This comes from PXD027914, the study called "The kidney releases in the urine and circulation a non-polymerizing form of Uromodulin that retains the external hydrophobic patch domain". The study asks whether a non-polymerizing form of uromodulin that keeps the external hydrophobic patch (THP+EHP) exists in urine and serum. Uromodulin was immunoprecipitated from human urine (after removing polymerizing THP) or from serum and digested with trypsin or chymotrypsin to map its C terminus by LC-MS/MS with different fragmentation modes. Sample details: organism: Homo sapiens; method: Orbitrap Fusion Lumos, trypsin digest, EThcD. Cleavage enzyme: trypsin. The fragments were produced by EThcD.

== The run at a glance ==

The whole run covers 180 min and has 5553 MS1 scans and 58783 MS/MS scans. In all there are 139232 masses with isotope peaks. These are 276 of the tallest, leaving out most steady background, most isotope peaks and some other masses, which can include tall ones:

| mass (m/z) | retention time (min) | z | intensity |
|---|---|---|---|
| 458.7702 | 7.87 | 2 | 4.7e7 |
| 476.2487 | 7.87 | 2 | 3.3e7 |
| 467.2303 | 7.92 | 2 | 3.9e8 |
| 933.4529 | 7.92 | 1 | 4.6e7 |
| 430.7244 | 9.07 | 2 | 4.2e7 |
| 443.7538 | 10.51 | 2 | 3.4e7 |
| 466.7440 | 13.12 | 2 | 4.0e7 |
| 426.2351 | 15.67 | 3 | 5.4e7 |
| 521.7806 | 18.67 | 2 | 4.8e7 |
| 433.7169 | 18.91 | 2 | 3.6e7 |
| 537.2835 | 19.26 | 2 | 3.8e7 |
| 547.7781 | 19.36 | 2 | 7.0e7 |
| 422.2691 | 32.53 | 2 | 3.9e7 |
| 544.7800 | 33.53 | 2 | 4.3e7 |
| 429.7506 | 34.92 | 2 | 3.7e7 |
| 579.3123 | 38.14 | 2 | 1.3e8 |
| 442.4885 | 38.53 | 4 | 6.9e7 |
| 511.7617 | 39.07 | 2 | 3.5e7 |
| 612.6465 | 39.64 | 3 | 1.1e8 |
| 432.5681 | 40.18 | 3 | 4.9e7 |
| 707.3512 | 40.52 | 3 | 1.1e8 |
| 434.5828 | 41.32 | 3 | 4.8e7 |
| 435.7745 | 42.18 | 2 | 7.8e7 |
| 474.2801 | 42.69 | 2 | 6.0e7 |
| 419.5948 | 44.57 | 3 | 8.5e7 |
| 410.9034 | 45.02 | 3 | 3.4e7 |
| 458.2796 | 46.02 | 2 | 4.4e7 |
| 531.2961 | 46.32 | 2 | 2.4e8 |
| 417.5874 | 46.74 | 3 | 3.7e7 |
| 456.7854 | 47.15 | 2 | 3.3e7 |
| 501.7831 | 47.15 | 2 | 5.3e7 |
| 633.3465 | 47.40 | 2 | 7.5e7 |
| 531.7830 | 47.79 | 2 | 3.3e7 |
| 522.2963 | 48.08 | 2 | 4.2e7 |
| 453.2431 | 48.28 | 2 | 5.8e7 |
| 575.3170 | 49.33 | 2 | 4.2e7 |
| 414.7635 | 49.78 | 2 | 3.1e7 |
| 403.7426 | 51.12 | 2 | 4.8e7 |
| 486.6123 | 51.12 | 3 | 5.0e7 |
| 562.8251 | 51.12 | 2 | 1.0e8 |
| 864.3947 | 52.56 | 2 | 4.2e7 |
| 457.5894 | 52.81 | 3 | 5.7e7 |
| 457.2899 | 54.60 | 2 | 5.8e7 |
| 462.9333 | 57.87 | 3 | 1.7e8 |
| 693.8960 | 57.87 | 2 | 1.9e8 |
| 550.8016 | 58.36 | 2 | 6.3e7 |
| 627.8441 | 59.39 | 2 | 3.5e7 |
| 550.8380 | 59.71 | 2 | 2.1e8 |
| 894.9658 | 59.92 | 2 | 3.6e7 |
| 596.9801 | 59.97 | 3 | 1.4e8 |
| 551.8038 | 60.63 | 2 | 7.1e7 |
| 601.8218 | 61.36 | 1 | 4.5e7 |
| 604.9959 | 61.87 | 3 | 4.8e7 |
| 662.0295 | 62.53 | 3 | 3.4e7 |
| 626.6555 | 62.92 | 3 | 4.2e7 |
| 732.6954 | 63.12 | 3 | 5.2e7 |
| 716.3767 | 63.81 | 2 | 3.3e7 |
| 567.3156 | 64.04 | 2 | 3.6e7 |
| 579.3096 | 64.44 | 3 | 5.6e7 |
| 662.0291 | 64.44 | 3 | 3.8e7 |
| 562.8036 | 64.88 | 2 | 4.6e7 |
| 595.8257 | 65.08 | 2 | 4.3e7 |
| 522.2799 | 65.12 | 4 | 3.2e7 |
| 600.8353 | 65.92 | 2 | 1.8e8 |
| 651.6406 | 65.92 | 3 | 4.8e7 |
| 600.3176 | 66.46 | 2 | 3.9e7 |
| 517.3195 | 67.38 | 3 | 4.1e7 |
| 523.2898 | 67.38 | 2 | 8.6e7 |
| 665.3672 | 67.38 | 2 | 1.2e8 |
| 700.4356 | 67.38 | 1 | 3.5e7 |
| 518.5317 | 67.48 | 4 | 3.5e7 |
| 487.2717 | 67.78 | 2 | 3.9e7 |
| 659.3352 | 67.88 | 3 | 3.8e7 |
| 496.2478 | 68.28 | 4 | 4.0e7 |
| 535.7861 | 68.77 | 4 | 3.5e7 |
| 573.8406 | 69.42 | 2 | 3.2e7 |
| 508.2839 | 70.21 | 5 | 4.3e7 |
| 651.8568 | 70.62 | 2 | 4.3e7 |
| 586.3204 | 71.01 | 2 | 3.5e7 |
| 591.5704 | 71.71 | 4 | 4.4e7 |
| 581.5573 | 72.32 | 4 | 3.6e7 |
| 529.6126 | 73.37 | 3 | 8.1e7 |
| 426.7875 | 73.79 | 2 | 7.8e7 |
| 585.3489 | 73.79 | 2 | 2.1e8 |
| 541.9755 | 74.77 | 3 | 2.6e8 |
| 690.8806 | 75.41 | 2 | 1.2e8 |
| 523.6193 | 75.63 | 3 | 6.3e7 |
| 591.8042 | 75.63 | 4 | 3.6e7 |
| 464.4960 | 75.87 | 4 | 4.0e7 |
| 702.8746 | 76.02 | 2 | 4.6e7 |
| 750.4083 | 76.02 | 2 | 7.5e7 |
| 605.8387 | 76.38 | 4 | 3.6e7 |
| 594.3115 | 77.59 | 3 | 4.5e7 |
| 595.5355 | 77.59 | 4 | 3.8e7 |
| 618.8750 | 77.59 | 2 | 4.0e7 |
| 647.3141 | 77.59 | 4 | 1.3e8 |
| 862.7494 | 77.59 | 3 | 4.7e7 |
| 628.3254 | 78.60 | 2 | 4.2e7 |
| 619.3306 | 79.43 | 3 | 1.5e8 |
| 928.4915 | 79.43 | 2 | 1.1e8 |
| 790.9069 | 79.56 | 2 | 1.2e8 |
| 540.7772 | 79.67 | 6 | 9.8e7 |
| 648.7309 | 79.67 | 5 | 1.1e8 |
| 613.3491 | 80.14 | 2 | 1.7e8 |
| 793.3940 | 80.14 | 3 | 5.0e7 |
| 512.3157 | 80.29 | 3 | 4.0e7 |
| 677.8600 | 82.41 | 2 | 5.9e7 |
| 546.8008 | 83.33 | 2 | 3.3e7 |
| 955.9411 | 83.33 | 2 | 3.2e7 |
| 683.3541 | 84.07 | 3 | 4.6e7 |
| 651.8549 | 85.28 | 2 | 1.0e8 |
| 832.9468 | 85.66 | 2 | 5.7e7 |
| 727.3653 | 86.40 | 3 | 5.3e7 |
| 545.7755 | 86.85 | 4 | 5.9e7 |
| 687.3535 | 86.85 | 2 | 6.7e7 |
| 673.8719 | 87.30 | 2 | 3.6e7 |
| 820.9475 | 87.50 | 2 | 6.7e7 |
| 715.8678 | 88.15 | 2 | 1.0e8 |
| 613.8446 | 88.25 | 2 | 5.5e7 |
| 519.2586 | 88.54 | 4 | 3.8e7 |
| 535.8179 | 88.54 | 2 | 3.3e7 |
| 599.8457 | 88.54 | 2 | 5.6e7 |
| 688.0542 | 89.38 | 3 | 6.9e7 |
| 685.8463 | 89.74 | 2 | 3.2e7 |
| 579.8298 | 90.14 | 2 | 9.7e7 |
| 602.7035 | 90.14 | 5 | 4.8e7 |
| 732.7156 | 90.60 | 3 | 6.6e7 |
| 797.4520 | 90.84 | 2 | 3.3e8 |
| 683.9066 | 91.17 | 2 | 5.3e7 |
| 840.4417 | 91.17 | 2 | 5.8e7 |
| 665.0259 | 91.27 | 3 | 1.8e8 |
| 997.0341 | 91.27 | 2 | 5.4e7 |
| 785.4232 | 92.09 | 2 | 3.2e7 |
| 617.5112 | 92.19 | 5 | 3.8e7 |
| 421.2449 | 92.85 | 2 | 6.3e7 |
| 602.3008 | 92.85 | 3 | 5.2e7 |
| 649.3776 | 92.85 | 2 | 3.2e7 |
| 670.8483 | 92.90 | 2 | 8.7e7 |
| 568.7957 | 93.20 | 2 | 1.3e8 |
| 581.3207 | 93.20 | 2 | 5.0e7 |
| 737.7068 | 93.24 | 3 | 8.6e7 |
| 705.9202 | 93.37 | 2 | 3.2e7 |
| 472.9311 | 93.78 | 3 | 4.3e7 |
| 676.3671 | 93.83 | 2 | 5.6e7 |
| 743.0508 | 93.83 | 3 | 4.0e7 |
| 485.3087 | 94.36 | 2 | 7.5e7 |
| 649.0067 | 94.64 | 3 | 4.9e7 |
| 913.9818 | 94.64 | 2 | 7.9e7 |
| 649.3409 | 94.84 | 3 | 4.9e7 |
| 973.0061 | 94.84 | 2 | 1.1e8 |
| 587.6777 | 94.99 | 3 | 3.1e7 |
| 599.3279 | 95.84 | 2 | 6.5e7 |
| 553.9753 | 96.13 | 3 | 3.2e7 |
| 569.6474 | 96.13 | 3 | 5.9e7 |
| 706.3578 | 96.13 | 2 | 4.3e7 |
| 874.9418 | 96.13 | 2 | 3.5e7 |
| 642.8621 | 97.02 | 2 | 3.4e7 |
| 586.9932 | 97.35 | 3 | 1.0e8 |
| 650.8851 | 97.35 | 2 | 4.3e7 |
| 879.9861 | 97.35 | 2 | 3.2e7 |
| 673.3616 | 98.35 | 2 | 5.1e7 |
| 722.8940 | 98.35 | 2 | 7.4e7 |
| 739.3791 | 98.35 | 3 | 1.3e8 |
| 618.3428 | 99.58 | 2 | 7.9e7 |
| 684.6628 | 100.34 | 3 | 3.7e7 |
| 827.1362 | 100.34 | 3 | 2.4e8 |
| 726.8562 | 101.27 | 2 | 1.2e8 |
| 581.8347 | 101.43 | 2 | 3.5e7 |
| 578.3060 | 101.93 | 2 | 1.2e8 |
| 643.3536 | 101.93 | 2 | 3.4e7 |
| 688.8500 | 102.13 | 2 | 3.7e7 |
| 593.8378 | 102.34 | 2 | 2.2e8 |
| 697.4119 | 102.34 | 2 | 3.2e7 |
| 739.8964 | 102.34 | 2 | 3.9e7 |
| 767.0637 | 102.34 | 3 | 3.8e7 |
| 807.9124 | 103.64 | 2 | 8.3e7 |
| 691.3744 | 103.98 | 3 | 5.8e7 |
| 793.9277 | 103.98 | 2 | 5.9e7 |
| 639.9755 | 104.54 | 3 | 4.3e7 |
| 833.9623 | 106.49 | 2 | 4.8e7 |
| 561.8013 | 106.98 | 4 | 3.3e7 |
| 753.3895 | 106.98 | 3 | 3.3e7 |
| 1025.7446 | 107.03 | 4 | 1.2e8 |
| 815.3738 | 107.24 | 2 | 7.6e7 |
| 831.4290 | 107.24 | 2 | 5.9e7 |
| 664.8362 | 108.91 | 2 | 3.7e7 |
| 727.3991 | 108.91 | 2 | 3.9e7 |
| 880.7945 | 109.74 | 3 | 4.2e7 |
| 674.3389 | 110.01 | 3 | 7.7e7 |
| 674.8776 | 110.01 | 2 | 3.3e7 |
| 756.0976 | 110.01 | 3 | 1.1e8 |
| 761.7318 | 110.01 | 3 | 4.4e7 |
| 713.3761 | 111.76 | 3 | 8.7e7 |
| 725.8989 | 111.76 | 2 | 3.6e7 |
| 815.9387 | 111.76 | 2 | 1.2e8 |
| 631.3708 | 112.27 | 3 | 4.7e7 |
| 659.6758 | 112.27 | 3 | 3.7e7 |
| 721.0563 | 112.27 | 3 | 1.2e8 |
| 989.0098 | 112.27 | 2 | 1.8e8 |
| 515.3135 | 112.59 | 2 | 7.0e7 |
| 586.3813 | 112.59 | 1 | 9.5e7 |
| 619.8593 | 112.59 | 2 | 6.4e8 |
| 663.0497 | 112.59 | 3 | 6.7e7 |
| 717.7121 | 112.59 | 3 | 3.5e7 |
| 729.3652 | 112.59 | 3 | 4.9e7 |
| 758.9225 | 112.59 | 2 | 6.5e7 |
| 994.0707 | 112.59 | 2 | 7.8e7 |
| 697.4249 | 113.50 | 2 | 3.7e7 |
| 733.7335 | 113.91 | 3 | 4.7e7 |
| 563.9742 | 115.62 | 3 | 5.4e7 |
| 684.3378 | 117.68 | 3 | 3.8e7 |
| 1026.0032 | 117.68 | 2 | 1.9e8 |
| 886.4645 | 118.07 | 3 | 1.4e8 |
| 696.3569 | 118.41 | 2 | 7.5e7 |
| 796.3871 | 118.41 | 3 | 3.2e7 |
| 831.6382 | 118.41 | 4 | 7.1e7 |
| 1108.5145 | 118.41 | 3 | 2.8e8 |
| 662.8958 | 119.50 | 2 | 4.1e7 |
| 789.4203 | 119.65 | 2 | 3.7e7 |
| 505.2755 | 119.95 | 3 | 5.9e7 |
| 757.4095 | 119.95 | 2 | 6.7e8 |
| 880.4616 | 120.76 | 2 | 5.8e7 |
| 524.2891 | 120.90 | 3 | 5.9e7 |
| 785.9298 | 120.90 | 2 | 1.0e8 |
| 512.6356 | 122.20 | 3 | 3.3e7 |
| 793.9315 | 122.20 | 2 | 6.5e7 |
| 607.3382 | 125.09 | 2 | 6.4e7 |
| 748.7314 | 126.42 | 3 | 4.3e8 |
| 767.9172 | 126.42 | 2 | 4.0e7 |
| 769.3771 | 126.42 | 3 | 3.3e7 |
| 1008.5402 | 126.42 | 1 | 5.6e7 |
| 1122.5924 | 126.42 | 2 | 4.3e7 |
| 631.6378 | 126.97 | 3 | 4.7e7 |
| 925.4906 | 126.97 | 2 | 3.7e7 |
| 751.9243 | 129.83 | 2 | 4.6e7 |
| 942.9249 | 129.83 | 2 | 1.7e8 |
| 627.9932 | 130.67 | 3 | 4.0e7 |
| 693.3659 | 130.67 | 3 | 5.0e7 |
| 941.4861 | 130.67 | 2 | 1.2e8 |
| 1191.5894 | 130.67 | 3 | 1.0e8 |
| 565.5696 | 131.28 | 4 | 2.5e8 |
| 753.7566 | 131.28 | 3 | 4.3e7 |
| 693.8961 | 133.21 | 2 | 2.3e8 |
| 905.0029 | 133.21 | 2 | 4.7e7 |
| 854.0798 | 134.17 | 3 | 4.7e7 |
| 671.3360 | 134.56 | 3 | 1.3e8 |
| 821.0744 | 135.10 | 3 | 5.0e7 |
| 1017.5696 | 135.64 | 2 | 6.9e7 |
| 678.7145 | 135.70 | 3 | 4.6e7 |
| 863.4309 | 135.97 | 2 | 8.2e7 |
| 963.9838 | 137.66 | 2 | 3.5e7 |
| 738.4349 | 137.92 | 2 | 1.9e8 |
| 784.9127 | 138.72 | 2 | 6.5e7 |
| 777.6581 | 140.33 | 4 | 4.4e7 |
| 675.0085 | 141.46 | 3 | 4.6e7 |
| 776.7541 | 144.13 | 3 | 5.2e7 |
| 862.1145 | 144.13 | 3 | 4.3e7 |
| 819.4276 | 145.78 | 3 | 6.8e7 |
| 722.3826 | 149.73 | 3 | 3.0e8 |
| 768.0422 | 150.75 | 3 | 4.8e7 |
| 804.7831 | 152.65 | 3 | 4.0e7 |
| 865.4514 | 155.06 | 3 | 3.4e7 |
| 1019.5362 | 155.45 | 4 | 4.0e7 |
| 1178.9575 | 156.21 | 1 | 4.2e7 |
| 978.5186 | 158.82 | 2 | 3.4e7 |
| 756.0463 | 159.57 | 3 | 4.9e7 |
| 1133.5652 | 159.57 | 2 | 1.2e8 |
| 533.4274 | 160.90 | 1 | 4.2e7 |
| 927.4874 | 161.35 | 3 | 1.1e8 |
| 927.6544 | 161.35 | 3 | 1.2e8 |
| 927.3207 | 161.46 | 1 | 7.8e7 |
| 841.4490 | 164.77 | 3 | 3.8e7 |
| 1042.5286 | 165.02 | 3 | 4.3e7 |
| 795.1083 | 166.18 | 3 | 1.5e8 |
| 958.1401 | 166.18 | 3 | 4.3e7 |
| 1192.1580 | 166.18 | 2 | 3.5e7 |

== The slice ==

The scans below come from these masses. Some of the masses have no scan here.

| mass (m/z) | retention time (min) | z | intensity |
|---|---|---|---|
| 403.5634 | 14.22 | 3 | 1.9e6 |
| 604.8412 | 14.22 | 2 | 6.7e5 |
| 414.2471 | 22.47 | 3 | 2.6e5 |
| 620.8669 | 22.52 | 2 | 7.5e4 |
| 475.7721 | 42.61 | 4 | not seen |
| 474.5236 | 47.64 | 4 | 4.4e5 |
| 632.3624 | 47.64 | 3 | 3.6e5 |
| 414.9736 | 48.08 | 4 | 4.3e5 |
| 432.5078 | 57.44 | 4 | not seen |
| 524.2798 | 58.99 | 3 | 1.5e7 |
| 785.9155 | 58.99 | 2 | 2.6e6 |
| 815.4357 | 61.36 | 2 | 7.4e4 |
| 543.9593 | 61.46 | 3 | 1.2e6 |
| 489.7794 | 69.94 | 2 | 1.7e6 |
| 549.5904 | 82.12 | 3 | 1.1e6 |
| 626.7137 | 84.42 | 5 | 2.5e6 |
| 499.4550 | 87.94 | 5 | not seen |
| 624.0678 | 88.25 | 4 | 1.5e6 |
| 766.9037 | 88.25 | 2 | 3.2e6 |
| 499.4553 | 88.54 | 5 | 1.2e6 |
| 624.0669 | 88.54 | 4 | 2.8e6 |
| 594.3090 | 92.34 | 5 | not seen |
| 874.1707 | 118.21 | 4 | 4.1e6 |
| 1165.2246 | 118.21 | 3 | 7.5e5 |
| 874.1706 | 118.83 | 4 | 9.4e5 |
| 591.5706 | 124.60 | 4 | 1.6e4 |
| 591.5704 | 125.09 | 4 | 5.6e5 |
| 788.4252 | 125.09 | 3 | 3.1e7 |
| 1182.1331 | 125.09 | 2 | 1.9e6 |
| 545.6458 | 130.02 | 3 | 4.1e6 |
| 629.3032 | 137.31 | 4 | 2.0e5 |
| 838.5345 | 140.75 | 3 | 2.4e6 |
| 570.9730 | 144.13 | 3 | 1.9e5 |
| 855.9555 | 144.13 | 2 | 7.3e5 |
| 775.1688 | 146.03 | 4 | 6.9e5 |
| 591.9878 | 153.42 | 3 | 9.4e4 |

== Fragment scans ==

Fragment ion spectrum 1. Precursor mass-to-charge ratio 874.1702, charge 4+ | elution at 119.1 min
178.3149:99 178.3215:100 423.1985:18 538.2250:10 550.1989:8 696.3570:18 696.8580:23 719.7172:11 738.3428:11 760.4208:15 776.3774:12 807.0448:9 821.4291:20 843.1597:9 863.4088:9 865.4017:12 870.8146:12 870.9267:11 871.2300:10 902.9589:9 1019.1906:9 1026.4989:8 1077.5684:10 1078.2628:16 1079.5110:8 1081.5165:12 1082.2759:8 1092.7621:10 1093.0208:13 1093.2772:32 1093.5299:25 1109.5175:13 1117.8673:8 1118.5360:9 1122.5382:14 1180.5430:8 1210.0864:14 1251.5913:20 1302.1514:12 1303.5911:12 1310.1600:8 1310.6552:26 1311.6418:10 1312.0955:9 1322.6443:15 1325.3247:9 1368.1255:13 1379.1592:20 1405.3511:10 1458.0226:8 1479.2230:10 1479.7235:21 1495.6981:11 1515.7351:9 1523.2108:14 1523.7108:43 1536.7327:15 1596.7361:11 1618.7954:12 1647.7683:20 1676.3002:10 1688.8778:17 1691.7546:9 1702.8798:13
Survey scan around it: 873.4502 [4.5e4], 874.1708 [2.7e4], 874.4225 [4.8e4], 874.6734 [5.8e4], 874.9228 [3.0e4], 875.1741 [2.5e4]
Fragment ions: y12 1479.72; z7 760.42; z18++ 1122.54; z23++ 1379.16; z25++ +LS 1479.22; z26++ +D 1536.73; c4 423.20; c5 +D 538.23; c7 +LS 738.34; c10 +NLQ 1093.53; c11 +S 1180.54; c12 +A 1251.59; c15 +NYY 1691.75; c19++ 1109.52; c23++ 1368.13; c26++ +RPG 1523.21; c27++ +F 1596.74; c26++ 13C 1523.71
Best candidate: AGNYDLSNLQSANYYRPSWTETWRPGFTAK
Reliability: high, 90%

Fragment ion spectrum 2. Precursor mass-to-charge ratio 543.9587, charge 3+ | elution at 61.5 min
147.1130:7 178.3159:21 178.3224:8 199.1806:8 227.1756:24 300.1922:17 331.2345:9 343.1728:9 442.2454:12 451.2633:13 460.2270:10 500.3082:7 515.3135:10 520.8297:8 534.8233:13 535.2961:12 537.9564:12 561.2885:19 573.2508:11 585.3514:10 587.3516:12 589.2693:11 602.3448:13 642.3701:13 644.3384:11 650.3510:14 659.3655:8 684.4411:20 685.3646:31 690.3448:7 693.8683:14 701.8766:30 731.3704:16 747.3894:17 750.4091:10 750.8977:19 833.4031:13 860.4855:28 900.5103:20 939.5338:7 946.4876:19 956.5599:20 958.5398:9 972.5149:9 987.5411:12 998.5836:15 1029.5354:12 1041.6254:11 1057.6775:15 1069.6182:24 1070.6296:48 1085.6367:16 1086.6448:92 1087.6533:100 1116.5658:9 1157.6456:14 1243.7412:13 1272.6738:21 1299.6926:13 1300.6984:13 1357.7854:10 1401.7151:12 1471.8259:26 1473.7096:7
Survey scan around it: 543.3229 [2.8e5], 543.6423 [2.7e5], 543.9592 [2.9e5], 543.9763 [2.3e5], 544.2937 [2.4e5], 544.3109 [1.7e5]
Fragment ions: y1 +K 147.11; y5 561.29; y7 +SV 747.39; z6 644.34; z7 +S 731.37; z9 +LQ 972.51; z10 +G 1029.54; z11 +S 1116.57; z13++ +RP 685.36; b8++ 442.25; b10++ +SV 535.30; c4 515.31; c5 +S 602.34; c6 +G 659.37; c8 +LQ 900.51; c9 +S 987.54; c11 +VA 1157.65; c12 +D 1272.67; c13 +E 1401.72; c14++ +V 750.90; parent-H2O+++ 537.96
Best candidate: LMRPSGLQSVADEVK
Reliability: very high, 99%

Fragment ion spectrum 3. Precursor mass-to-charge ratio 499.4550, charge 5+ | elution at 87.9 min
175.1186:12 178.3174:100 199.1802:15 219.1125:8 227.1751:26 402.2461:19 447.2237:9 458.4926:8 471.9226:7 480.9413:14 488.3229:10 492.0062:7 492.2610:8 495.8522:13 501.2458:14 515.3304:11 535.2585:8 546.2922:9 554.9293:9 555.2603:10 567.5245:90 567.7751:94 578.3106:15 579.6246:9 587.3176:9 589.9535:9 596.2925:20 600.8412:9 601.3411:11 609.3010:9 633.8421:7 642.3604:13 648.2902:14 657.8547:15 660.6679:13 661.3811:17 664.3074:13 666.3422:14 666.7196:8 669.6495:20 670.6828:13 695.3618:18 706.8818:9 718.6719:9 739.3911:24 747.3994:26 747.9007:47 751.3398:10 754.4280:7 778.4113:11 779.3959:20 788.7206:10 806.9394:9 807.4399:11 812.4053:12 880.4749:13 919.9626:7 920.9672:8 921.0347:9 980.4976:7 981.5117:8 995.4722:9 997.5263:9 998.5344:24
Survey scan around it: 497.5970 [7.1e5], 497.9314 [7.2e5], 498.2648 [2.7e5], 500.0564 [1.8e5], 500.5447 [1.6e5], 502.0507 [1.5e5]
Fragment ions: y1 +R 175.12; y3 +YY 501.25; y4 +Y 664.31; y5 +S 751.34; z4 648.29; z7 +LFS 995.47; z10+++ +KES 447.22; z13+++ +ADH 554.93; z16+++ +KDT 669.65; z17+++ +F 718.67; z19+++ +IP 788.72; b2 +LI 227.18; b11++ 633.84; c4 488.32; c10++ 578.31; c11++ +K 642.36; c12++ +E 706.88; c14++ +SL 806.94; c15++ +F 880.47; c15+++ 587.32; c17+++ +SY 670.68; c19+++ +YY 779.40; b9-H2O++ 492.26; a2 199.18; parent-H2O^5 495.85; z13+++ 13C 555.26; c14++ 13C 807.44
Best candidate: LIPFKDTADHKESLFSYYYR
Reliability: very high, 99%

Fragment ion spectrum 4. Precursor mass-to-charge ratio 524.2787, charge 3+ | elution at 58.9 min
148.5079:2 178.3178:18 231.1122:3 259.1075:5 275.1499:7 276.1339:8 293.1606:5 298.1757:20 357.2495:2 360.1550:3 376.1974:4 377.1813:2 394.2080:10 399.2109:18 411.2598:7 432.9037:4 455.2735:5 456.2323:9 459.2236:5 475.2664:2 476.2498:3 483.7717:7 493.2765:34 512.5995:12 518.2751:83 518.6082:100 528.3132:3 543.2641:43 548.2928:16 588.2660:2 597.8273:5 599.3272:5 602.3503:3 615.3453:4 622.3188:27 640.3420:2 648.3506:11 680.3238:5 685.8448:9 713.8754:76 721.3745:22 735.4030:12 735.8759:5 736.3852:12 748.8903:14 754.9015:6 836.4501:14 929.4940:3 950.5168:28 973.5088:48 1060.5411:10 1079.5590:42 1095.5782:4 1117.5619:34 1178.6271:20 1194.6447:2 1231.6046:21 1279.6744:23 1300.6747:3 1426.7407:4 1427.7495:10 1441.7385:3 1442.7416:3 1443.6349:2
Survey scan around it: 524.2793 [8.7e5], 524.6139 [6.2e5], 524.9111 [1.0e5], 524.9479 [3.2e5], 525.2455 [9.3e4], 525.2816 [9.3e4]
Fragment ions: y3 +LPK 357.25; y5 +GN 528.31; y6 +S 615.35; y9++ +LTH 483.77; y10 +E 1095.58; y10++ 548.29; y11 +V 1194.64; y11++ 597.83; y12++ +T 648.35; z4 455.27; z6 +SG 599.33; z7 +H 736.39; z9 +LT 950.52; z10 +E 1079.56; z11 +V 1178.63; z12 +T 1279.67; z12++ 640.34; z13 +F 1426.74; z13++ 713.88; b2 +QF 276.13; b3 +T 377.18; b4 +V 476.25; c2 +QF 293.16; c3 +T 394.21; c4 +V 493.28; c5 +E 622.32; c6 +L 735.40; c7 +T 836.45; c8 +H 973.51; c9 +S 1060.54; c10 +G 1117.56; c11 +N 1231.60; c13 +LP 1441.74; c13++ 721.37; z13+H 1427.75; b2-NH3 259.11; b3-NH3 360.16; b4-NH3 459.22; b5-NH3 588.27; parent-H2O+++ 518.28; parent-NH3+++ 518.61; c13 13C 1442.74
Best candidate: QFTVELTHSGNLPK
Reliability: very high, 99%

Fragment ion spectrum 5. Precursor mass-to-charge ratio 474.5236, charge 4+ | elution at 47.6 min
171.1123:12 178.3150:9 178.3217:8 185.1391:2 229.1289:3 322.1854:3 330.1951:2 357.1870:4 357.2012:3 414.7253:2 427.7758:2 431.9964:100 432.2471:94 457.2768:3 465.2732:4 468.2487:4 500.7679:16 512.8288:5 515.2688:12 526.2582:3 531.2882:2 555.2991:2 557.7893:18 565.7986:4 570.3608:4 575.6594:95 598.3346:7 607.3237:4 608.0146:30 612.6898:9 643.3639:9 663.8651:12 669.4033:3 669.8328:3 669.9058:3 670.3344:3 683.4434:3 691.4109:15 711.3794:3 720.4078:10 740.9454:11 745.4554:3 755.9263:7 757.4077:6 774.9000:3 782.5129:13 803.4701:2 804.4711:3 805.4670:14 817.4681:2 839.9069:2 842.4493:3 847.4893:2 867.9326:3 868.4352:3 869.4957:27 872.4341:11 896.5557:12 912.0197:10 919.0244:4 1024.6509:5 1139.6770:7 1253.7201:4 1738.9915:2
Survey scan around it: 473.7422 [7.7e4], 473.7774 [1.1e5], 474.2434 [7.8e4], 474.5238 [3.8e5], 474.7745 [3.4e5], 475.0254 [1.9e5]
Fragment ions: y4 531.29; y5++ +K 330.20; y9++ 565.80; y15+++ 575.66; y15++++ 432.00; z4 515.27; z5 +K 643.36; z5++ 322.19; z6 +N 757.41; z7 +D 872.43; z8++ +K 500.77; z9++ +N 557.79; z10++ +V 607.32; z11++ +I 663.87; z12++ +L 720.41; z13++ +A 755.93; z16+++ +IPT 608.01; b2 +GI 171.11; c5 457.28; c6 +L 570.36; c7 +I 683.44; c8 +V 782.51; c9 +N 896.56; c10 +K 1024.65; c10++ 512.83; c11 +D 1139.68; c12 +N 1253.72; c13++ +K 691.41; c14++ +V 740.95; c15++ +E 805.47; c16++ +Q 869.50; y15++++ 13C 432.25
Best candidate: GIPTALIVNKDNKVEQR
Reliability: very high, 99%

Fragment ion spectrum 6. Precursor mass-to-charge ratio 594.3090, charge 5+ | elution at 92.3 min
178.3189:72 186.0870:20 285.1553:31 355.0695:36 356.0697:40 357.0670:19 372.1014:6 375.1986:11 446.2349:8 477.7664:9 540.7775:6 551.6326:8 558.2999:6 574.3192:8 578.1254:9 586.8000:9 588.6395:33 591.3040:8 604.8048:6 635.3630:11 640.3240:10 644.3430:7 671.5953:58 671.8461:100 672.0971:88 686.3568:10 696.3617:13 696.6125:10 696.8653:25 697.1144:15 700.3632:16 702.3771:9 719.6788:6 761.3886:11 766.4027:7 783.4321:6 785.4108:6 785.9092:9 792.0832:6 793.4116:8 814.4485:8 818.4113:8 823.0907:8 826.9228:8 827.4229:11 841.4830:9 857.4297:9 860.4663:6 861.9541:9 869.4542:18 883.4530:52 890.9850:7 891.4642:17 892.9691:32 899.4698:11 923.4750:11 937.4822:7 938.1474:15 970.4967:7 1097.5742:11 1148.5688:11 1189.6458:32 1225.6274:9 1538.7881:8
Fragment ions: none made
Best candidate: no peptide assigned
Several fragments fit a peptide of similar m/z: GSLAAMLVAAER, 2+, precursor 594.83. Ions: y3 375.20; y4 446.23; b7 644.34; b9 814.45; y8 860.47

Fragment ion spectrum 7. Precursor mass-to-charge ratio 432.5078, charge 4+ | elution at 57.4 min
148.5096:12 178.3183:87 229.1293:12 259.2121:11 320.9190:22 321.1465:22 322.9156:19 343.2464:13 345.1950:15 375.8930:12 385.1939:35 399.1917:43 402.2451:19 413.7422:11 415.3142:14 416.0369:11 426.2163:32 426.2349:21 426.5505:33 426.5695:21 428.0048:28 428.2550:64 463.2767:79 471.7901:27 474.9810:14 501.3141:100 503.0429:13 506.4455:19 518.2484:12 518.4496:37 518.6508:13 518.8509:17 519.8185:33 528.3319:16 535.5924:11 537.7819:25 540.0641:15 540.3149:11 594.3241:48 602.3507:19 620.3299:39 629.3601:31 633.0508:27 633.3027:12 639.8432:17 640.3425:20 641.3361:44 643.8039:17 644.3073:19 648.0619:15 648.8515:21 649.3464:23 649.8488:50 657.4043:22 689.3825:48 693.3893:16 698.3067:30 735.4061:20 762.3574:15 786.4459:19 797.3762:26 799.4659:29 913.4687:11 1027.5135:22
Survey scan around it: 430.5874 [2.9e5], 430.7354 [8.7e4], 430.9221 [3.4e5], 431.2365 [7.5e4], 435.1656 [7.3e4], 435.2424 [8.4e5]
Fragment ions: y5 602.35; y6 +S 689.38; y6++ 345.20; z3 +VLK 343.25; z7 786.45; z13++ 735.41; b7++ 413.74; b8++ +V 463.28; b9++ +L 519.82; b10+++ +S 375.89; c2 +KI 259.21; c3 +R 415.31; c8++ 471.79; c9++ +L 528.33; c11++ +SD 629.36; c12++ +Q 693.39; c14++ +VL 799.47; parent-H2O++++ 428.00; parent-NH3++++ 428.26
Best candidate: KIREEGIVLSDQVLK
Reliability: very high, 99%

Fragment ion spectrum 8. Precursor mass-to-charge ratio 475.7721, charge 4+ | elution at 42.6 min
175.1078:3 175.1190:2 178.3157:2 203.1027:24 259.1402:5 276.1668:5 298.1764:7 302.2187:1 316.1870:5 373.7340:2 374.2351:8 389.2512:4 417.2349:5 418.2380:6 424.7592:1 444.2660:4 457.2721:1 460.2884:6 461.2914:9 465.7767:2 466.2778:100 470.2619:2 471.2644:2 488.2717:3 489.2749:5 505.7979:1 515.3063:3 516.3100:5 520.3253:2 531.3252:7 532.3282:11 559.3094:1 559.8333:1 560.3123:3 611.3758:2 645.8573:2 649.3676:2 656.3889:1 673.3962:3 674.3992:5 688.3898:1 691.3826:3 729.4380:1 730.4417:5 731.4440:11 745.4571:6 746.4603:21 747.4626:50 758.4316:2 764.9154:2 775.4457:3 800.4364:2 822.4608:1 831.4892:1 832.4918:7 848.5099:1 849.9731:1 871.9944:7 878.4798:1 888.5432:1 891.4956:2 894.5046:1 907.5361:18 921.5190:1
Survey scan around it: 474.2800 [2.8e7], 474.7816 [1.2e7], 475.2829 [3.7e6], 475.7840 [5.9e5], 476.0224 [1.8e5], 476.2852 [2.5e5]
Fragment ions: none made
Best candidate: not identified
Several fragments fit a peptide of similar m/z: TTLTAALTR, 2+, precursor 474.28. Ions: y1 175.12; b2 203.10; y2 276.17; b3 316.19; y3 389.25; b4 417.23; y4 460.29; b5 488.27; y5 531.33; b6 559.31; y7 745.46

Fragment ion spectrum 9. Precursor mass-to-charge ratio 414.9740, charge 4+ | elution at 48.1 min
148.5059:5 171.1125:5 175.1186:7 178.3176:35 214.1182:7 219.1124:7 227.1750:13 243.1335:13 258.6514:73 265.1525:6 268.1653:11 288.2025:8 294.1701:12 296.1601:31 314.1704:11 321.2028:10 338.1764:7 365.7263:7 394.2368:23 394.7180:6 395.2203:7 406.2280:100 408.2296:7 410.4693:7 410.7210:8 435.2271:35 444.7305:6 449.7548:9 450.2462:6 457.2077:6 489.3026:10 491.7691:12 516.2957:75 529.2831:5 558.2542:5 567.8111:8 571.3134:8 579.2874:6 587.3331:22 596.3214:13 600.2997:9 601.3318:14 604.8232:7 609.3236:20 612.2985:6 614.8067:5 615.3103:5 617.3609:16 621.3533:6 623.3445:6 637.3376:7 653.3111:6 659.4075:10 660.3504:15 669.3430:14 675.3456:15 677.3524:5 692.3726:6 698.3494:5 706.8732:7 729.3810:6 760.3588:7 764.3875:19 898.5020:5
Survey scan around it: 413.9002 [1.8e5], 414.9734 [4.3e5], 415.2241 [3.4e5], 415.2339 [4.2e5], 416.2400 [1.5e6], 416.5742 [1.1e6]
Fragment ions: y8++ 435.23; y9++ +L 491.77; y12++ +EEL 677.35; z6 653.31; z11++ 604.82; b5 675.35; b5++ 338.18; b6++ +L 394.72; c2 +FR 321.20; c3 +E 450.25; c4 +E 579.29; c5 +L 692.37; c9++ 567.81; c10++ +G 596.32; c11++ +Q 660.35; parent-H2O++++ 410.47; parent-H2O++++ 13C 410.72
Best candidate: FREELLSIEGQHAK
Reliability: very high, 99%

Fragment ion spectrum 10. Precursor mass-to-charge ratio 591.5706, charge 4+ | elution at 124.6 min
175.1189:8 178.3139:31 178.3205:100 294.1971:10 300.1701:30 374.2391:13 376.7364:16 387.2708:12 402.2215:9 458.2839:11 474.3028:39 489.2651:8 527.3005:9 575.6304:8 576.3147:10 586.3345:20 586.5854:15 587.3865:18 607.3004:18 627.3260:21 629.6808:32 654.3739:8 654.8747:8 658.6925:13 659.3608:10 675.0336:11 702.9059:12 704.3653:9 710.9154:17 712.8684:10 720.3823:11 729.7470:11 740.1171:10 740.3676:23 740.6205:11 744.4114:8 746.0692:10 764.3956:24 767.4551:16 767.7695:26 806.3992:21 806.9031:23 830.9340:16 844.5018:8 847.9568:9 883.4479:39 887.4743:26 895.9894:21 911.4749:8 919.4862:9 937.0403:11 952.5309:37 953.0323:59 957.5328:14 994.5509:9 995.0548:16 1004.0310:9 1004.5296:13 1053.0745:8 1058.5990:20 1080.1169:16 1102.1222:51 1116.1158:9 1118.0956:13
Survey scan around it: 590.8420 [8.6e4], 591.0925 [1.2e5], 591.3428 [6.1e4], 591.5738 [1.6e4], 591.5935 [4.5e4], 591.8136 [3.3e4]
Fragment ions: y3 +NIK 374.24; y12++ 627.33; y14++ +SV 720.38; y16++ +GD 806.40; y17+++ +L 575.63; y18++ +L 919.49; y22++ 1118.10; z18++ 911.47; z21++ +VLA 1053.07; c17++ 847.96; c21++ 1004.03; b17-NH3++ 830.93; y16++ 13C 806.90; c21++ 13C 1004.53
Best candidate: GANVLALLGDSVTTDHISPAGNIK
Reliability: high, 90%

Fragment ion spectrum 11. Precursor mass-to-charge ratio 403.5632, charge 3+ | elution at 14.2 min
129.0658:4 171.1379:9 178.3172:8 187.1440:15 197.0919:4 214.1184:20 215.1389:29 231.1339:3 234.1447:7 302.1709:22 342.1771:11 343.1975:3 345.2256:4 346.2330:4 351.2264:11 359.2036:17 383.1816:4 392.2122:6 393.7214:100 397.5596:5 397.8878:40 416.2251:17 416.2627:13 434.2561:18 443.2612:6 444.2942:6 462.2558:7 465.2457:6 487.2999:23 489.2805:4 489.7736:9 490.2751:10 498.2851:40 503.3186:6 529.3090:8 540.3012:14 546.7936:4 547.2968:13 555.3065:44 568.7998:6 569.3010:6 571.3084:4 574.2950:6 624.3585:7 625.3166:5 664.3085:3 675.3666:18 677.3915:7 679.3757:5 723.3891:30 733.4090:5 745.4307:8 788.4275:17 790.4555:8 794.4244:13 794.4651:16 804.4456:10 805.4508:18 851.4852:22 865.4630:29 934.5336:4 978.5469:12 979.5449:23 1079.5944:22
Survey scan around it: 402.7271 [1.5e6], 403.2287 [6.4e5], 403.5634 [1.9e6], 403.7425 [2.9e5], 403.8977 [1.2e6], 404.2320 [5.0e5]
Fragment ions: y5 503.32; y9++ 434.26; y10++ +Q 498.29; y11++ +N 555.31; z3 +LTK 345.23; z4 +A 416.26; z5 +A 487.30; z6 +H 624.36; z8 +LG 794.47; z9 +G 851.49; z10 +Q 979.54; z10++ 490.28; z11++ +N 547.30; b2 +VN 214.12; b3 +Q 342.18; b6 +GLG 569.30; c3 +VNQ 359.20; c4 +G 416.23; c5 +L 529.31; c7 +GH 723.39; c8 +A 794.42; c9 +A 865.46; c10 +L 978.55; c10++ 489.77; c11 +T 1079.59; c11++ 540.30; y2-NH3 231.13; y10-H2O++ 489.28; y11-NH3++ 546.79; z3+H 346.23; b2-NH3 197.09; parent-H2O+++ 397.56; parent-NH3+++ 397.89; int. LT-CO 187.14; int. LT 215.14
Best candidate: VNQGLGHAALTK
Reliability: very high, 99%

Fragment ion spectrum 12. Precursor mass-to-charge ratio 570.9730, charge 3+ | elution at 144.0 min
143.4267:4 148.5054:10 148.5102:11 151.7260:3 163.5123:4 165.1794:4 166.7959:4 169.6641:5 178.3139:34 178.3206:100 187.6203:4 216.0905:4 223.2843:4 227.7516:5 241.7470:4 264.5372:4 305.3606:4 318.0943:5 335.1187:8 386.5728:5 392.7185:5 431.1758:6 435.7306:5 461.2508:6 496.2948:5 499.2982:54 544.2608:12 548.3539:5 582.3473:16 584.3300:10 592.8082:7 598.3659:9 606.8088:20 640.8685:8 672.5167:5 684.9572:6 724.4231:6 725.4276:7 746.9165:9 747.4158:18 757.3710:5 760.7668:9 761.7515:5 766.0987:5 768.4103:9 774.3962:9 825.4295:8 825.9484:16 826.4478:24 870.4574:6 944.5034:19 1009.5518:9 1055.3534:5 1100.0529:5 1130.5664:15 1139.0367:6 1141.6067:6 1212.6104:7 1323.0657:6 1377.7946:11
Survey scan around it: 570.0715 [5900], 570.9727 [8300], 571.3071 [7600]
Fragment ions: y4 499.30; y5 +V 598.37; y7++ +DA 392.72; y12++ 584.33; y13++ +I 640.87; z5 582.35; z7 +DA 768.41; z8 +G 825.43; z10 +AL 1009.55; z14 1377.79; z15++ +D 746.92; b3 +DSD 318.09; b4 +L 431.18; b5 +I 544.26; b8 +AAA 757.37; b9 +L 870.46; b13 1212.61; c3 +DSD 335.12; c8 774.40; c10 +LG 944.50; c12 +DA 1130.57
Best candidate: DSDLIAAALGDAVPQVR
Reliability: very high, 99%

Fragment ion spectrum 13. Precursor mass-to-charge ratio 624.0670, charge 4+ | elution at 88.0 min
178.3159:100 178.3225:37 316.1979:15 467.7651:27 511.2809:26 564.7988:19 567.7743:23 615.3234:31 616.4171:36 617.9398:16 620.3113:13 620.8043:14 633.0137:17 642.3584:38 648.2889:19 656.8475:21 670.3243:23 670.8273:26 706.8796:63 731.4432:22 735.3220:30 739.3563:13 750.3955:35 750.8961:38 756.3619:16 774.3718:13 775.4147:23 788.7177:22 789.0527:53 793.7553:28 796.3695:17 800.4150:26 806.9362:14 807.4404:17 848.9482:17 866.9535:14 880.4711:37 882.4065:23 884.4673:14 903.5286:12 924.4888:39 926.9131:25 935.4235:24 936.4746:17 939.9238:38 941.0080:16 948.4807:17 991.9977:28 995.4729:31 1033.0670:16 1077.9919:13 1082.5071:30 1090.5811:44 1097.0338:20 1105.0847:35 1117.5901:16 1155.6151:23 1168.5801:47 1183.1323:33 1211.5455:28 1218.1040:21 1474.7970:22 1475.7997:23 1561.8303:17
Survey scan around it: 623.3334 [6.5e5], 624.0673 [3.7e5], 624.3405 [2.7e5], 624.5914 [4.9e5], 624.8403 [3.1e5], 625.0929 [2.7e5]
The same neutral mass as scan 3, in a different charge state and at about the same time. Recurring here: scan 3's c11++, c12++, c14++, c15++, z4, z7 and z19+++.
Fragment ions: y18+++ 756.36; z4 648.29; z5 +S 735.32; z7 +LF 995.47; z8 +S 1082.51; z9 +E 1211.55; z10++ +K 670.32; z12++ +DH 796.37; z15++ +DTA 939.92; z19+++ 788.72; c5 616.42; c6 +D 731.44; c8 +TA 903.53; c10 +DH 1155.62; c11++ +K 642.36; c12++ +E 706.88; c13++ +S 750.40; c14++ +L 806.94; c15++ +F 880.47; c19++ 1168.58; z10++ 13C 670.83; c13++ 13C 750.90; z19+++ 13C 789.05; c14++ 13C 807.44
Best candidate: LIPFKDTADHKESLFSYYYR
Reliability: very high, 99%

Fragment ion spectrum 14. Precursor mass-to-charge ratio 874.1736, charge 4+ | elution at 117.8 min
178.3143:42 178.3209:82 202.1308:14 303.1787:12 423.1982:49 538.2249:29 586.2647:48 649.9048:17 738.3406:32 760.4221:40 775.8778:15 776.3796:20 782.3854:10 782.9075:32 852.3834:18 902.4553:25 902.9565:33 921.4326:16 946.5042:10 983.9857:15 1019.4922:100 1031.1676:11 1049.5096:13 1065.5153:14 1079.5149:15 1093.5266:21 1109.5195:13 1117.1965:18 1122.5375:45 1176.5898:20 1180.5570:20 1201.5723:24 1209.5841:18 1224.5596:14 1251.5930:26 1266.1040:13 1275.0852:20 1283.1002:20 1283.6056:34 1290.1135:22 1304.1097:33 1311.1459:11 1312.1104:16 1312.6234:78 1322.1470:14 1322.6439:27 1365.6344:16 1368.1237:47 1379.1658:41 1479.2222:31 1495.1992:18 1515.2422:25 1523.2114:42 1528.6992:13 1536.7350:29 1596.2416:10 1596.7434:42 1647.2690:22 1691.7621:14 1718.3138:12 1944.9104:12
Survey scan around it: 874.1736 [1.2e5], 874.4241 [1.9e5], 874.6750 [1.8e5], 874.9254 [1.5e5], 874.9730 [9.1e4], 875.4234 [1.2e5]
Same precursor as scan 1. Shared peaks include that scan's c23++, c26++, c27++, z7, z18++, z23++, z25++ and z26++.
Fragment ions: y20++ 1209.58; z2 +AK 202.13; z3 +T 303.18; z7 760.42; z8 +W 946.50; z10 +ET 1176.59; z13++ +SWT 775.88; z15++ +RP 902.46; z16++ +Y 983.99; z17++ +Y 1065.52; z18++ +N 1122.54; z20++ +SA 1201.57; z22++ +LQ 1322.15; z23++ +N 1379.17; z25++ +LS 1479.22; z26++ +D 1536.74; z28+++ +NY 1117.20; c4 423.20; c5 +D 538.22; c7 +LS 738.34; c8 +N 852.38; c10 +LQ 1093.53; c11 +S 1180.56; c12 +A 1251.59; c13 +N 1365.63; c14 +Y 1528.70; c15 +Y 1691.76; c17 +RP 1944.91; c19++ +SW 1109.52; c21++ +TE 1224.56; c22++ +T 1275.09; c23++ +W 1368.12; c26++ +RPG 1523.21; c27++ +F 1596.74; c28++ +T 1647.27; z13++ 13C 776.38; z15++ 13C 902.96; z22++ 13C 1322.64
Best candidate: AGNYDLSNLQSANYYRPSWTETWRPGFTAK
Reliability: very high, 99%

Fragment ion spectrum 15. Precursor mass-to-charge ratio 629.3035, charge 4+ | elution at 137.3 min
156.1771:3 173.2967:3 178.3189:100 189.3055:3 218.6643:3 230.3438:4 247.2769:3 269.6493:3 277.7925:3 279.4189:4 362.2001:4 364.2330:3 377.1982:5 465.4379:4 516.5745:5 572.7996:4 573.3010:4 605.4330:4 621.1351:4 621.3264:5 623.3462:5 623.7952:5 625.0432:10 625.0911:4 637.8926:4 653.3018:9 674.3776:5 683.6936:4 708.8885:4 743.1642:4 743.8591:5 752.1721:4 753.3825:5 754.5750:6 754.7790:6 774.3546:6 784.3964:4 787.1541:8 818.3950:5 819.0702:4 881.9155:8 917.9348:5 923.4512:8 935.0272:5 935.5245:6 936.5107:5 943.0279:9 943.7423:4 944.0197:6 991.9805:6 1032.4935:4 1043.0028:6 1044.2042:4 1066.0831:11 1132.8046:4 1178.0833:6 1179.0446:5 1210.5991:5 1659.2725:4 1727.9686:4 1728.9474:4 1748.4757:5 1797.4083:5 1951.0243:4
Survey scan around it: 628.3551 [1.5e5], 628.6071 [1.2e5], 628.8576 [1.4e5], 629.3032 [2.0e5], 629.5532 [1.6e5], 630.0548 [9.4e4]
Fragment ions: y13++ 774.35; y13+++ 516.57; z7 753.38; z7++ 377.20; z11++ 653.30; c6 784.40; c10 1210.60; c12++ +EF 743.86; c14++ +FE 881.92; c20++ 1179.04; parent-NH3++++ 625.04
Best candidate: WMQAHLSLPEEFFEALHEGSR
Reliability: high, 90%

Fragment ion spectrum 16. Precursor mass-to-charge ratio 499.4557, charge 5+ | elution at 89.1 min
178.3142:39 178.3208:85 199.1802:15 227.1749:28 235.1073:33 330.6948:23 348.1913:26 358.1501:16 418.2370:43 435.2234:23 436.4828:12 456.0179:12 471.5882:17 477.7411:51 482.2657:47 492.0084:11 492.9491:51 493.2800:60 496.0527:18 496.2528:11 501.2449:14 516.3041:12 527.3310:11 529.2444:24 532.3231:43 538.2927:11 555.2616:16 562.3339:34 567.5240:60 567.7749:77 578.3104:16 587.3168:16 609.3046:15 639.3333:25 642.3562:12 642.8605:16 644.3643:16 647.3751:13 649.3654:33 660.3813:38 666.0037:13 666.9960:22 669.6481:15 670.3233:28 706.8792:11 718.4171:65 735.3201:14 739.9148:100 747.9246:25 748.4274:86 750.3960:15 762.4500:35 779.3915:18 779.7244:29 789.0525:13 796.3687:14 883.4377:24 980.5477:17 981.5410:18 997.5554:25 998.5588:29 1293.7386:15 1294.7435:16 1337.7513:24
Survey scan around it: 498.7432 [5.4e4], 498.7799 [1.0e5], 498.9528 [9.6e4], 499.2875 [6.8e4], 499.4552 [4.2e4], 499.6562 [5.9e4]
Same neutral mass as scan 13, at another charge. Shared peaks include that scan's c11++, c12++, c13++, z5, z10++ and z12++.
Fragment ions: y3 +YYR 501.24; z5 735.32; z10++ 670.32; z12++ +DH 796.37; z16+++ 669.65; b2 +LI 227.17; c10++ 578.31; c11++ +K 642.36; c12++ +E 706.88; c12+++ 471.59; c13++ +S 750.40; c14+++ +L 538.29; c15+++ +F 587.32; c19+++ 779.39; a2 199.18; parent-NH3^5 496.05; parent-NH3^5 13C 496.25; c11++ 13C 642.86; c19+++ 13C 779.72
Best candidate: LIPFKDTADHKESLFSYYYR
Reliability: high, 90%

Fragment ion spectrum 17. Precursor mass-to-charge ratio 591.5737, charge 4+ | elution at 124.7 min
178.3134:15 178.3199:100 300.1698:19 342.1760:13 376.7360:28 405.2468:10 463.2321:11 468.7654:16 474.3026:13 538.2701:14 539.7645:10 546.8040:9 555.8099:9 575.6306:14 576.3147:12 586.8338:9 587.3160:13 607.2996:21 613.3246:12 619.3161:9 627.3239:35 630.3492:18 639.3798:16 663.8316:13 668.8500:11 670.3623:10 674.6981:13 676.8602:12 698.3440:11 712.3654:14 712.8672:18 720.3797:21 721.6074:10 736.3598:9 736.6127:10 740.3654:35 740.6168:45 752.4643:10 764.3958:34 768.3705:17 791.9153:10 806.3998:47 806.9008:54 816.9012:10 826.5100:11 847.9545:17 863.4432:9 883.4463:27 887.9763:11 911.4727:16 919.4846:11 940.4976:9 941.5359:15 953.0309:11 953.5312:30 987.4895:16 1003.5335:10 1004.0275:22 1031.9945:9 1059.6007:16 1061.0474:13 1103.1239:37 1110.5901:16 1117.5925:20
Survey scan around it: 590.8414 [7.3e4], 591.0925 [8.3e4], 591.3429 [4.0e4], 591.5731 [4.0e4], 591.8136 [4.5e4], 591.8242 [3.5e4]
Same precursor as scan 10 and at about the same time. Shared peaks include that scan's c17++, c21++, y12++, y14++, y16++, y17+++, y18++ and z18++.
Fragment ions: y9++ 468.77; y12++ +TTD 627.32; y13++ +V 676.86; y14++ +S 720.38; y16++ +GD 806.40; y17+++ +L 575.63; y18++ +L 919.48; y18+++ 613.32; y20+++ +LA 674.70; z7 670.36; z12++ 619.32; z13++ +V 668.85; z14++ +S 712.37; z18++ 911.47; z20++ +LA 1003.53; b4 342.18; b7 +LAL 639.38; b8 +L 752.46; c9 826.51; c10 +D 941.54; c17++ 847.95; c21++ 1004.03; c22++ +N 1061.05; c23++ +I 1117.59; parent-NH3++++ 587.32; z14++ 13C 712.87; y16++ 13C 806.90
Best candidate: GANVLALLGDSVTTDHISPAGNIK
Reliability: high, 90%
Looks chimeric with: LWYIGPMFR, 2+, precursor 591.81. Ions: b2 300.17; b3 463.23; b4 576.31; y5 607.30; y7 883.45

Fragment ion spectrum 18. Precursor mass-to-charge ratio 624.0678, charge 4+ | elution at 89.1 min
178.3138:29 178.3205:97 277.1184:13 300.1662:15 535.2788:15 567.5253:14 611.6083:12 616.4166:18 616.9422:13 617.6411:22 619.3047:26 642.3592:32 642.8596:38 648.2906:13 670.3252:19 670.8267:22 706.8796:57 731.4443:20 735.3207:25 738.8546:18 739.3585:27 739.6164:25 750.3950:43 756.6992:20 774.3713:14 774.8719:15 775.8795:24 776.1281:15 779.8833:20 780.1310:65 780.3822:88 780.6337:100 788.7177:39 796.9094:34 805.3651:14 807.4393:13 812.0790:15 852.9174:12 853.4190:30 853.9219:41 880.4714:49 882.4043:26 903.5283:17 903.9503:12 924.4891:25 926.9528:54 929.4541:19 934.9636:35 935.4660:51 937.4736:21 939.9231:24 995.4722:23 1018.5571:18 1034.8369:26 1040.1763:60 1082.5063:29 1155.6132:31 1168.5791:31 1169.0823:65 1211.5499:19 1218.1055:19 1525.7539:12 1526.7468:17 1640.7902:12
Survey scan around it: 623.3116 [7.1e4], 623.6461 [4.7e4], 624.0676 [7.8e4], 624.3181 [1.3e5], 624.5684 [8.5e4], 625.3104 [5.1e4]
Same neutral mass as scan 16, in a different charge state and at about the same time. Recurring here: that scan's c11++, c12++, c13++, z5 and z10++.
Fragment ions: y18++++ 567.53; z4 648.29; z5 +S 735.32; z7 +LF 995.47; z8 +S 1082.51; z9 +E 1211.55; z10++ +K 670.33; z11++ +H 738.85; z15++ 939.92; z19+++ 788.72; c5 616.42; c6 +D 731.44; c8 +TA 903.53; c9 +D 1018.56; c10 +H 1155.61; c11++ +K 642.36; c12++ +E 706.88; c13++ +S 750.40; c15++ +LF 880.47; c19++ 1168.58; c11++ 13C 642.86; z10++ 13C 670.83; z11++ 13C 739.36; c19++ 13C 1169.08
Best candidate: LIPFKDTADHKESLFSYYYR
Reliability: very high, 99%

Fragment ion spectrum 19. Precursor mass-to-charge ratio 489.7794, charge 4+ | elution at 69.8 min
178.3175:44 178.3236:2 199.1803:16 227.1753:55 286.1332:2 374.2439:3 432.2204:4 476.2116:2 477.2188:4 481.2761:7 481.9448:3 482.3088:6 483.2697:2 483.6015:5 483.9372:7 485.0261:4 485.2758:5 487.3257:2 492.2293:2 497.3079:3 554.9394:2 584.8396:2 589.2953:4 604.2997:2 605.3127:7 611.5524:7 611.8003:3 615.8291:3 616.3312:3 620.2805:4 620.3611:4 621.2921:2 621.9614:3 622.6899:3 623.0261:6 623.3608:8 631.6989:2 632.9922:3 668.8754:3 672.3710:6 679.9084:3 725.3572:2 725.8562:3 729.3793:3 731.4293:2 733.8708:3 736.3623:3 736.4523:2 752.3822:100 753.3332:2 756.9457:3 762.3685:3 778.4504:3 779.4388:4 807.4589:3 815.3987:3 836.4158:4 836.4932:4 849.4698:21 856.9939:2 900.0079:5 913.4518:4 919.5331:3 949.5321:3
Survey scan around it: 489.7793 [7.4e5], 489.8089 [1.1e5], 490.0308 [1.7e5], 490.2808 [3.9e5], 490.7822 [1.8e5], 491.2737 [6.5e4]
Fragment ions: z13++ 679.91; z14++ +L 736.45; z16++ +EA 836.49; c2 +HM 286.13; c6 736.36; c11++ 615.83; c12++ +L 672.37; c14++ +LV 778.45; c17++ +GVS 900.01; parent-H2O++++ 485.28; c11++ 13C 616.33
Best candidate: HMEALHALGRPLLVGVSR
Reliability: very low, 30%

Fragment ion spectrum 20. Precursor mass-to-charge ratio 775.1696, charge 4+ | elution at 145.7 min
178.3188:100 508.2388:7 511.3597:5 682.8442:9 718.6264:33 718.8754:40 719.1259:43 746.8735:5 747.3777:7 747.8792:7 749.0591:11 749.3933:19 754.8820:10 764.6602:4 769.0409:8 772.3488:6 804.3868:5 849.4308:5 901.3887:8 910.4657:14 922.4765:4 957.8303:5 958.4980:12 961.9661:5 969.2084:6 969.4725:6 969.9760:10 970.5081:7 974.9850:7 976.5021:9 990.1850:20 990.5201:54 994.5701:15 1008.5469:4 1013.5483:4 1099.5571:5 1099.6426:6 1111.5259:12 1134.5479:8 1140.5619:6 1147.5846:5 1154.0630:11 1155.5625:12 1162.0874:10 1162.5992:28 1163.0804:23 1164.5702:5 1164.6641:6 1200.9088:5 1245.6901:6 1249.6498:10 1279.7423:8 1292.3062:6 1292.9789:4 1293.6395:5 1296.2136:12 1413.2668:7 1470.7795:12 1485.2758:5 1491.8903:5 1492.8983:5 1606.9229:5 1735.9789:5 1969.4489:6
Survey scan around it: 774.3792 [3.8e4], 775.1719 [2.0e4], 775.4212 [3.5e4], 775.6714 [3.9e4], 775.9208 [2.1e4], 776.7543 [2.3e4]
Fragment ions: y13++ 754.88; y26+++ 957.83; y26++++ 718.63; z4 508.24; z6 +YT 772.35; z7 +E 901.39; z9 +LP 1111.53; z11++ +RP 682.84; z13++ +GA 746.87; z14++ +D 804.39; z16++ +LV 910.47; z17++ +E 974.99; z27+++ 990.19; c5 511.36; c12 1279.74; c14 +LV 1491.89; c15 +D 1606.92; c19++ 994.57; c21++ +LP 1099.64; c23++ +EY 1245.69; c24++ +T 1296.21; c26++ +HP 1413.27; c27++ +D 1470.78; y26++++ 13C 718.88; y26++++ 13C2 719.13; z13++ 13C 747.38; z13++ 13C2 747.88; z27+++ 13C 990.52; c14 13C 1492.90
Best candidate: ILPLGC(cam)IPVAVELVDGARPLPEYTHPDR
Reliability: very high, 99%

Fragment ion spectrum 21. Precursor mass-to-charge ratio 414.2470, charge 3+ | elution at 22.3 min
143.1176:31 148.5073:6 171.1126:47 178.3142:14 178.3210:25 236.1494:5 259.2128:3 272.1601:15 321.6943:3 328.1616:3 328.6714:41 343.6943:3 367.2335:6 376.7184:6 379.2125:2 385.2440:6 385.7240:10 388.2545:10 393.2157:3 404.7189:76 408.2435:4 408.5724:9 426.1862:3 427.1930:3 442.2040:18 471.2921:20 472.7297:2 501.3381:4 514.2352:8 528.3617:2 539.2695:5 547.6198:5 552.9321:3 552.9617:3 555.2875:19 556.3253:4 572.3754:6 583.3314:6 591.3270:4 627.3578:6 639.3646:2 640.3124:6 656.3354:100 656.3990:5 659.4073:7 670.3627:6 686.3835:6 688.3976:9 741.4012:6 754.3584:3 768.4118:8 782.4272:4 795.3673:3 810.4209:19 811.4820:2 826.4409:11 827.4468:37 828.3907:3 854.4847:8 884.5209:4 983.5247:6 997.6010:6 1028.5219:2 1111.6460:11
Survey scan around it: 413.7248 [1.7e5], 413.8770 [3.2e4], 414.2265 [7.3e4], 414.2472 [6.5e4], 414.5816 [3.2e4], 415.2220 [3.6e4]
Fragment ions: y4 471.29; y4++ 236.15; y6 +SQ 686.38; y6++ 343.69; y7++ +A 379.21; z5 583.33; z6 +S 670.36; z7 +A 741.40; z8 +L 854.48; z9 +E 983.52; b6++ 321.69; b7++ +Q 385.72; c2 +LK 259.21; c3 +E 388.25; c4 +L 501.34; c5 +A 572.38; c6 +S 659.41; c8 +QP 884.52; c9 +L 997.60; c10 +N 1111.65; c10++ 556.33; b7-H2O++ 376.72; parent-H2O+++ 408.24; parent-NH3+++ 408.57; int. LAS 272.16
Best candidate: LKELASQPLNK
Reliability: very high, 99%

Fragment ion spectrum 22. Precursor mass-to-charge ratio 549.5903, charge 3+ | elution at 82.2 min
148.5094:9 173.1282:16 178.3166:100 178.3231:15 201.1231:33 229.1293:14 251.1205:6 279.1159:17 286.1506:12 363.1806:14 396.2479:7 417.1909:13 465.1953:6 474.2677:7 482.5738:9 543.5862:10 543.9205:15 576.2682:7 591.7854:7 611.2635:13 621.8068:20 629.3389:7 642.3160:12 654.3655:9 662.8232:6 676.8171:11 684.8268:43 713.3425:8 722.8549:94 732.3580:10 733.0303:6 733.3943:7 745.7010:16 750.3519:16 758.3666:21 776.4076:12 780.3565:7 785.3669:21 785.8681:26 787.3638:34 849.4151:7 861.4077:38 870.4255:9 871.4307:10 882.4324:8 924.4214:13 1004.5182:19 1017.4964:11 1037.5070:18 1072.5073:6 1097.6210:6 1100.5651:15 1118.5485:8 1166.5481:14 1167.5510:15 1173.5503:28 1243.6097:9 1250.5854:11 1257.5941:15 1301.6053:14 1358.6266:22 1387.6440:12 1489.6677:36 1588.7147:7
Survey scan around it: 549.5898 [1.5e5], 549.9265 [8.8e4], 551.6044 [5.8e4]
Fragment ions: y3 +GMR 363.18; y10++ 591.79; y11++ +W 684.83; y12++ +F 758.37; z5 576.27; z7 +NP 787.36; z8 +H 924.42; z9 +L 1037.51; z10 +E 1166.55; z11++ +W 676.82; z12++ +F 750.35; b2 +MF 279.12; b3 +W 465.20; c4 611.26; c6 +LH 861.41; c8 +NP 1072.51; c9 +T 1173.55; c10 +Q 1301.61; c11 +G 1358.63; c12 +M 1489.67; y7-H2O 785.37; z10+H 1167.55; a2 251.12; parent-H2O+++ 543.59; parent-H2O+++ 13C 543.92
Best candidate: MFWELHNPTQGMR
Reliability: very high, 99%

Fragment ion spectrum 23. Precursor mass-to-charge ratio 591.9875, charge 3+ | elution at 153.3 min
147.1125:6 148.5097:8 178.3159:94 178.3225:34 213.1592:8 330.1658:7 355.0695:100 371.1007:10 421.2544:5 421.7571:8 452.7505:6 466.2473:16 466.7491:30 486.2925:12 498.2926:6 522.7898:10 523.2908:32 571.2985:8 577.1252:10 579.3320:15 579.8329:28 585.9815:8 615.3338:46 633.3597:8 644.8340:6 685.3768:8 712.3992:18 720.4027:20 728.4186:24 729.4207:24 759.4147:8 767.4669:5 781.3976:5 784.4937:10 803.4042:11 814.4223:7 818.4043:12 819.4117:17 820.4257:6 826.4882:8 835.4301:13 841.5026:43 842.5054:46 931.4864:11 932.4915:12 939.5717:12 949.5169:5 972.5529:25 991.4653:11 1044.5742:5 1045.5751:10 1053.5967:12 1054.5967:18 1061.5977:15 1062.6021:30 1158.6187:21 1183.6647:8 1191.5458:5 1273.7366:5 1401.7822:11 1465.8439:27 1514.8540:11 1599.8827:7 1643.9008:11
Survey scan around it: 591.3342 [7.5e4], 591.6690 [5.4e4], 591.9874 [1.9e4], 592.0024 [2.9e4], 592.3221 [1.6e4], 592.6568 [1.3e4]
Fragment ions: y1 +K 147.11; y4 +PEL 486.29; y5 +F 633.36; y15++ 781.40; z7 803.40; z9 +MG 991.47; z11 +AE 1191.55; b2 +IV 213.16; b8 767.47; c8 784.49; c10 +MG 972.55; c12 +DA 1158.62; parent-H2O+++ 585.98
Best candidate: IVAALVAEMGDAFPELK
Reliability: high, 90%
Looks chimeric with: QYAILNDILLPELEK, 3+, precursor 591.33. Ions: y5 615.33; y6 728.42; b7 818.40; y7 841.50; b8 931.49; b9 1044.57

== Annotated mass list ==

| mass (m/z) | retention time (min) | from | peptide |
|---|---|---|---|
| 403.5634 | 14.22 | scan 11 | VNQGLGHAALTK |
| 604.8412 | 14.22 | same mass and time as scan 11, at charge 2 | VNQGLGHAALTK |
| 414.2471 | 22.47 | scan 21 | LKELASQPLNK |
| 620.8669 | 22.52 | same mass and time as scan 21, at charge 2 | LKELASQPLNK |
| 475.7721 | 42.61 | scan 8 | no label |
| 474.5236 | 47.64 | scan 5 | GIPTALIVNKDNKVEQR |
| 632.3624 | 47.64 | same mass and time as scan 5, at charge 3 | GIPTALIVNKDNKVEQR |
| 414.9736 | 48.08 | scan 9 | FREELLSIEGQHAK |
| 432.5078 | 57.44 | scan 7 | KIREEGIVLSDQVLK |
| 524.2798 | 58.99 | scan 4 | QFTVELTHSGNLPK |
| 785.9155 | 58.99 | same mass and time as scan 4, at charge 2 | QFTVELTHSGNLPK |
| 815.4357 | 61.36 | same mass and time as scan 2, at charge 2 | LMRPSGLQSVADEVK |
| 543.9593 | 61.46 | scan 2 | LMRPSGLQSVADEVK |
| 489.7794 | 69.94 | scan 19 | HMEALHALGRPLLVGVSR (only a guess) |
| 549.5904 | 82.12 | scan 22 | MFWELHNPTQGMR |
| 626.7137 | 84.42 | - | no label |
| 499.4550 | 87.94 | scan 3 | LIPFKDTADHKESLFSYYYR |
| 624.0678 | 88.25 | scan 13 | LIPFKDTADHKESLFSYYYR |
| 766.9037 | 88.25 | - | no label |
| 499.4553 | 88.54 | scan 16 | LIPFKDTADHKESLFSYYYR |
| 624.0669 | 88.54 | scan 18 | LIPFKDTADHKESLFSYYYR |
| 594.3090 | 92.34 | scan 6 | no label |
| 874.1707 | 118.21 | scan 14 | AGNYDLSNLQSANYYRPSWTETWRPGFTAK |
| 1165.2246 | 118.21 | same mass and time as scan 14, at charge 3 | AGNYDLSNLQSANYYRPSWTETWRPGFTAK |
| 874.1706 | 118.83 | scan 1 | AGNYDLSNLQSANYYRPSWTETWRPGFTAK |
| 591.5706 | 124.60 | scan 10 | GANVLALLGDSVTTDHISPAGNIK |
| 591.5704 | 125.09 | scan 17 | GANVLALLGDSVTTDHISPAGNIK |
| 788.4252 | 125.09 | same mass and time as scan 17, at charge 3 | GANVLALLGDSVTTDHISPAGNIK |
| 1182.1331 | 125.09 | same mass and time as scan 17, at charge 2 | GANVLALLGDSVTTDHISPAGNIK |
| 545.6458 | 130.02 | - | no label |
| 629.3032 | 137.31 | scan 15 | WMQAHLSLPEEFFEALHEGSR |
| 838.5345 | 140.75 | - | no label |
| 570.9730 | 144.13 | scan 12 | DSDLIAAALGDAVPQVR |
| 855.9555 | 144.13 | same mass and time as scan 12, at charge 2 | DSDLIAAALGDAVPQVR |
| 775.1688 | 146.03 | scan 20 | ILPLGC(cam)IPVAVELVDGARPLPEYTHPDR |
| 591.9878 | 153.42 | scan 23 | IVAALVAEMGDAFPELK |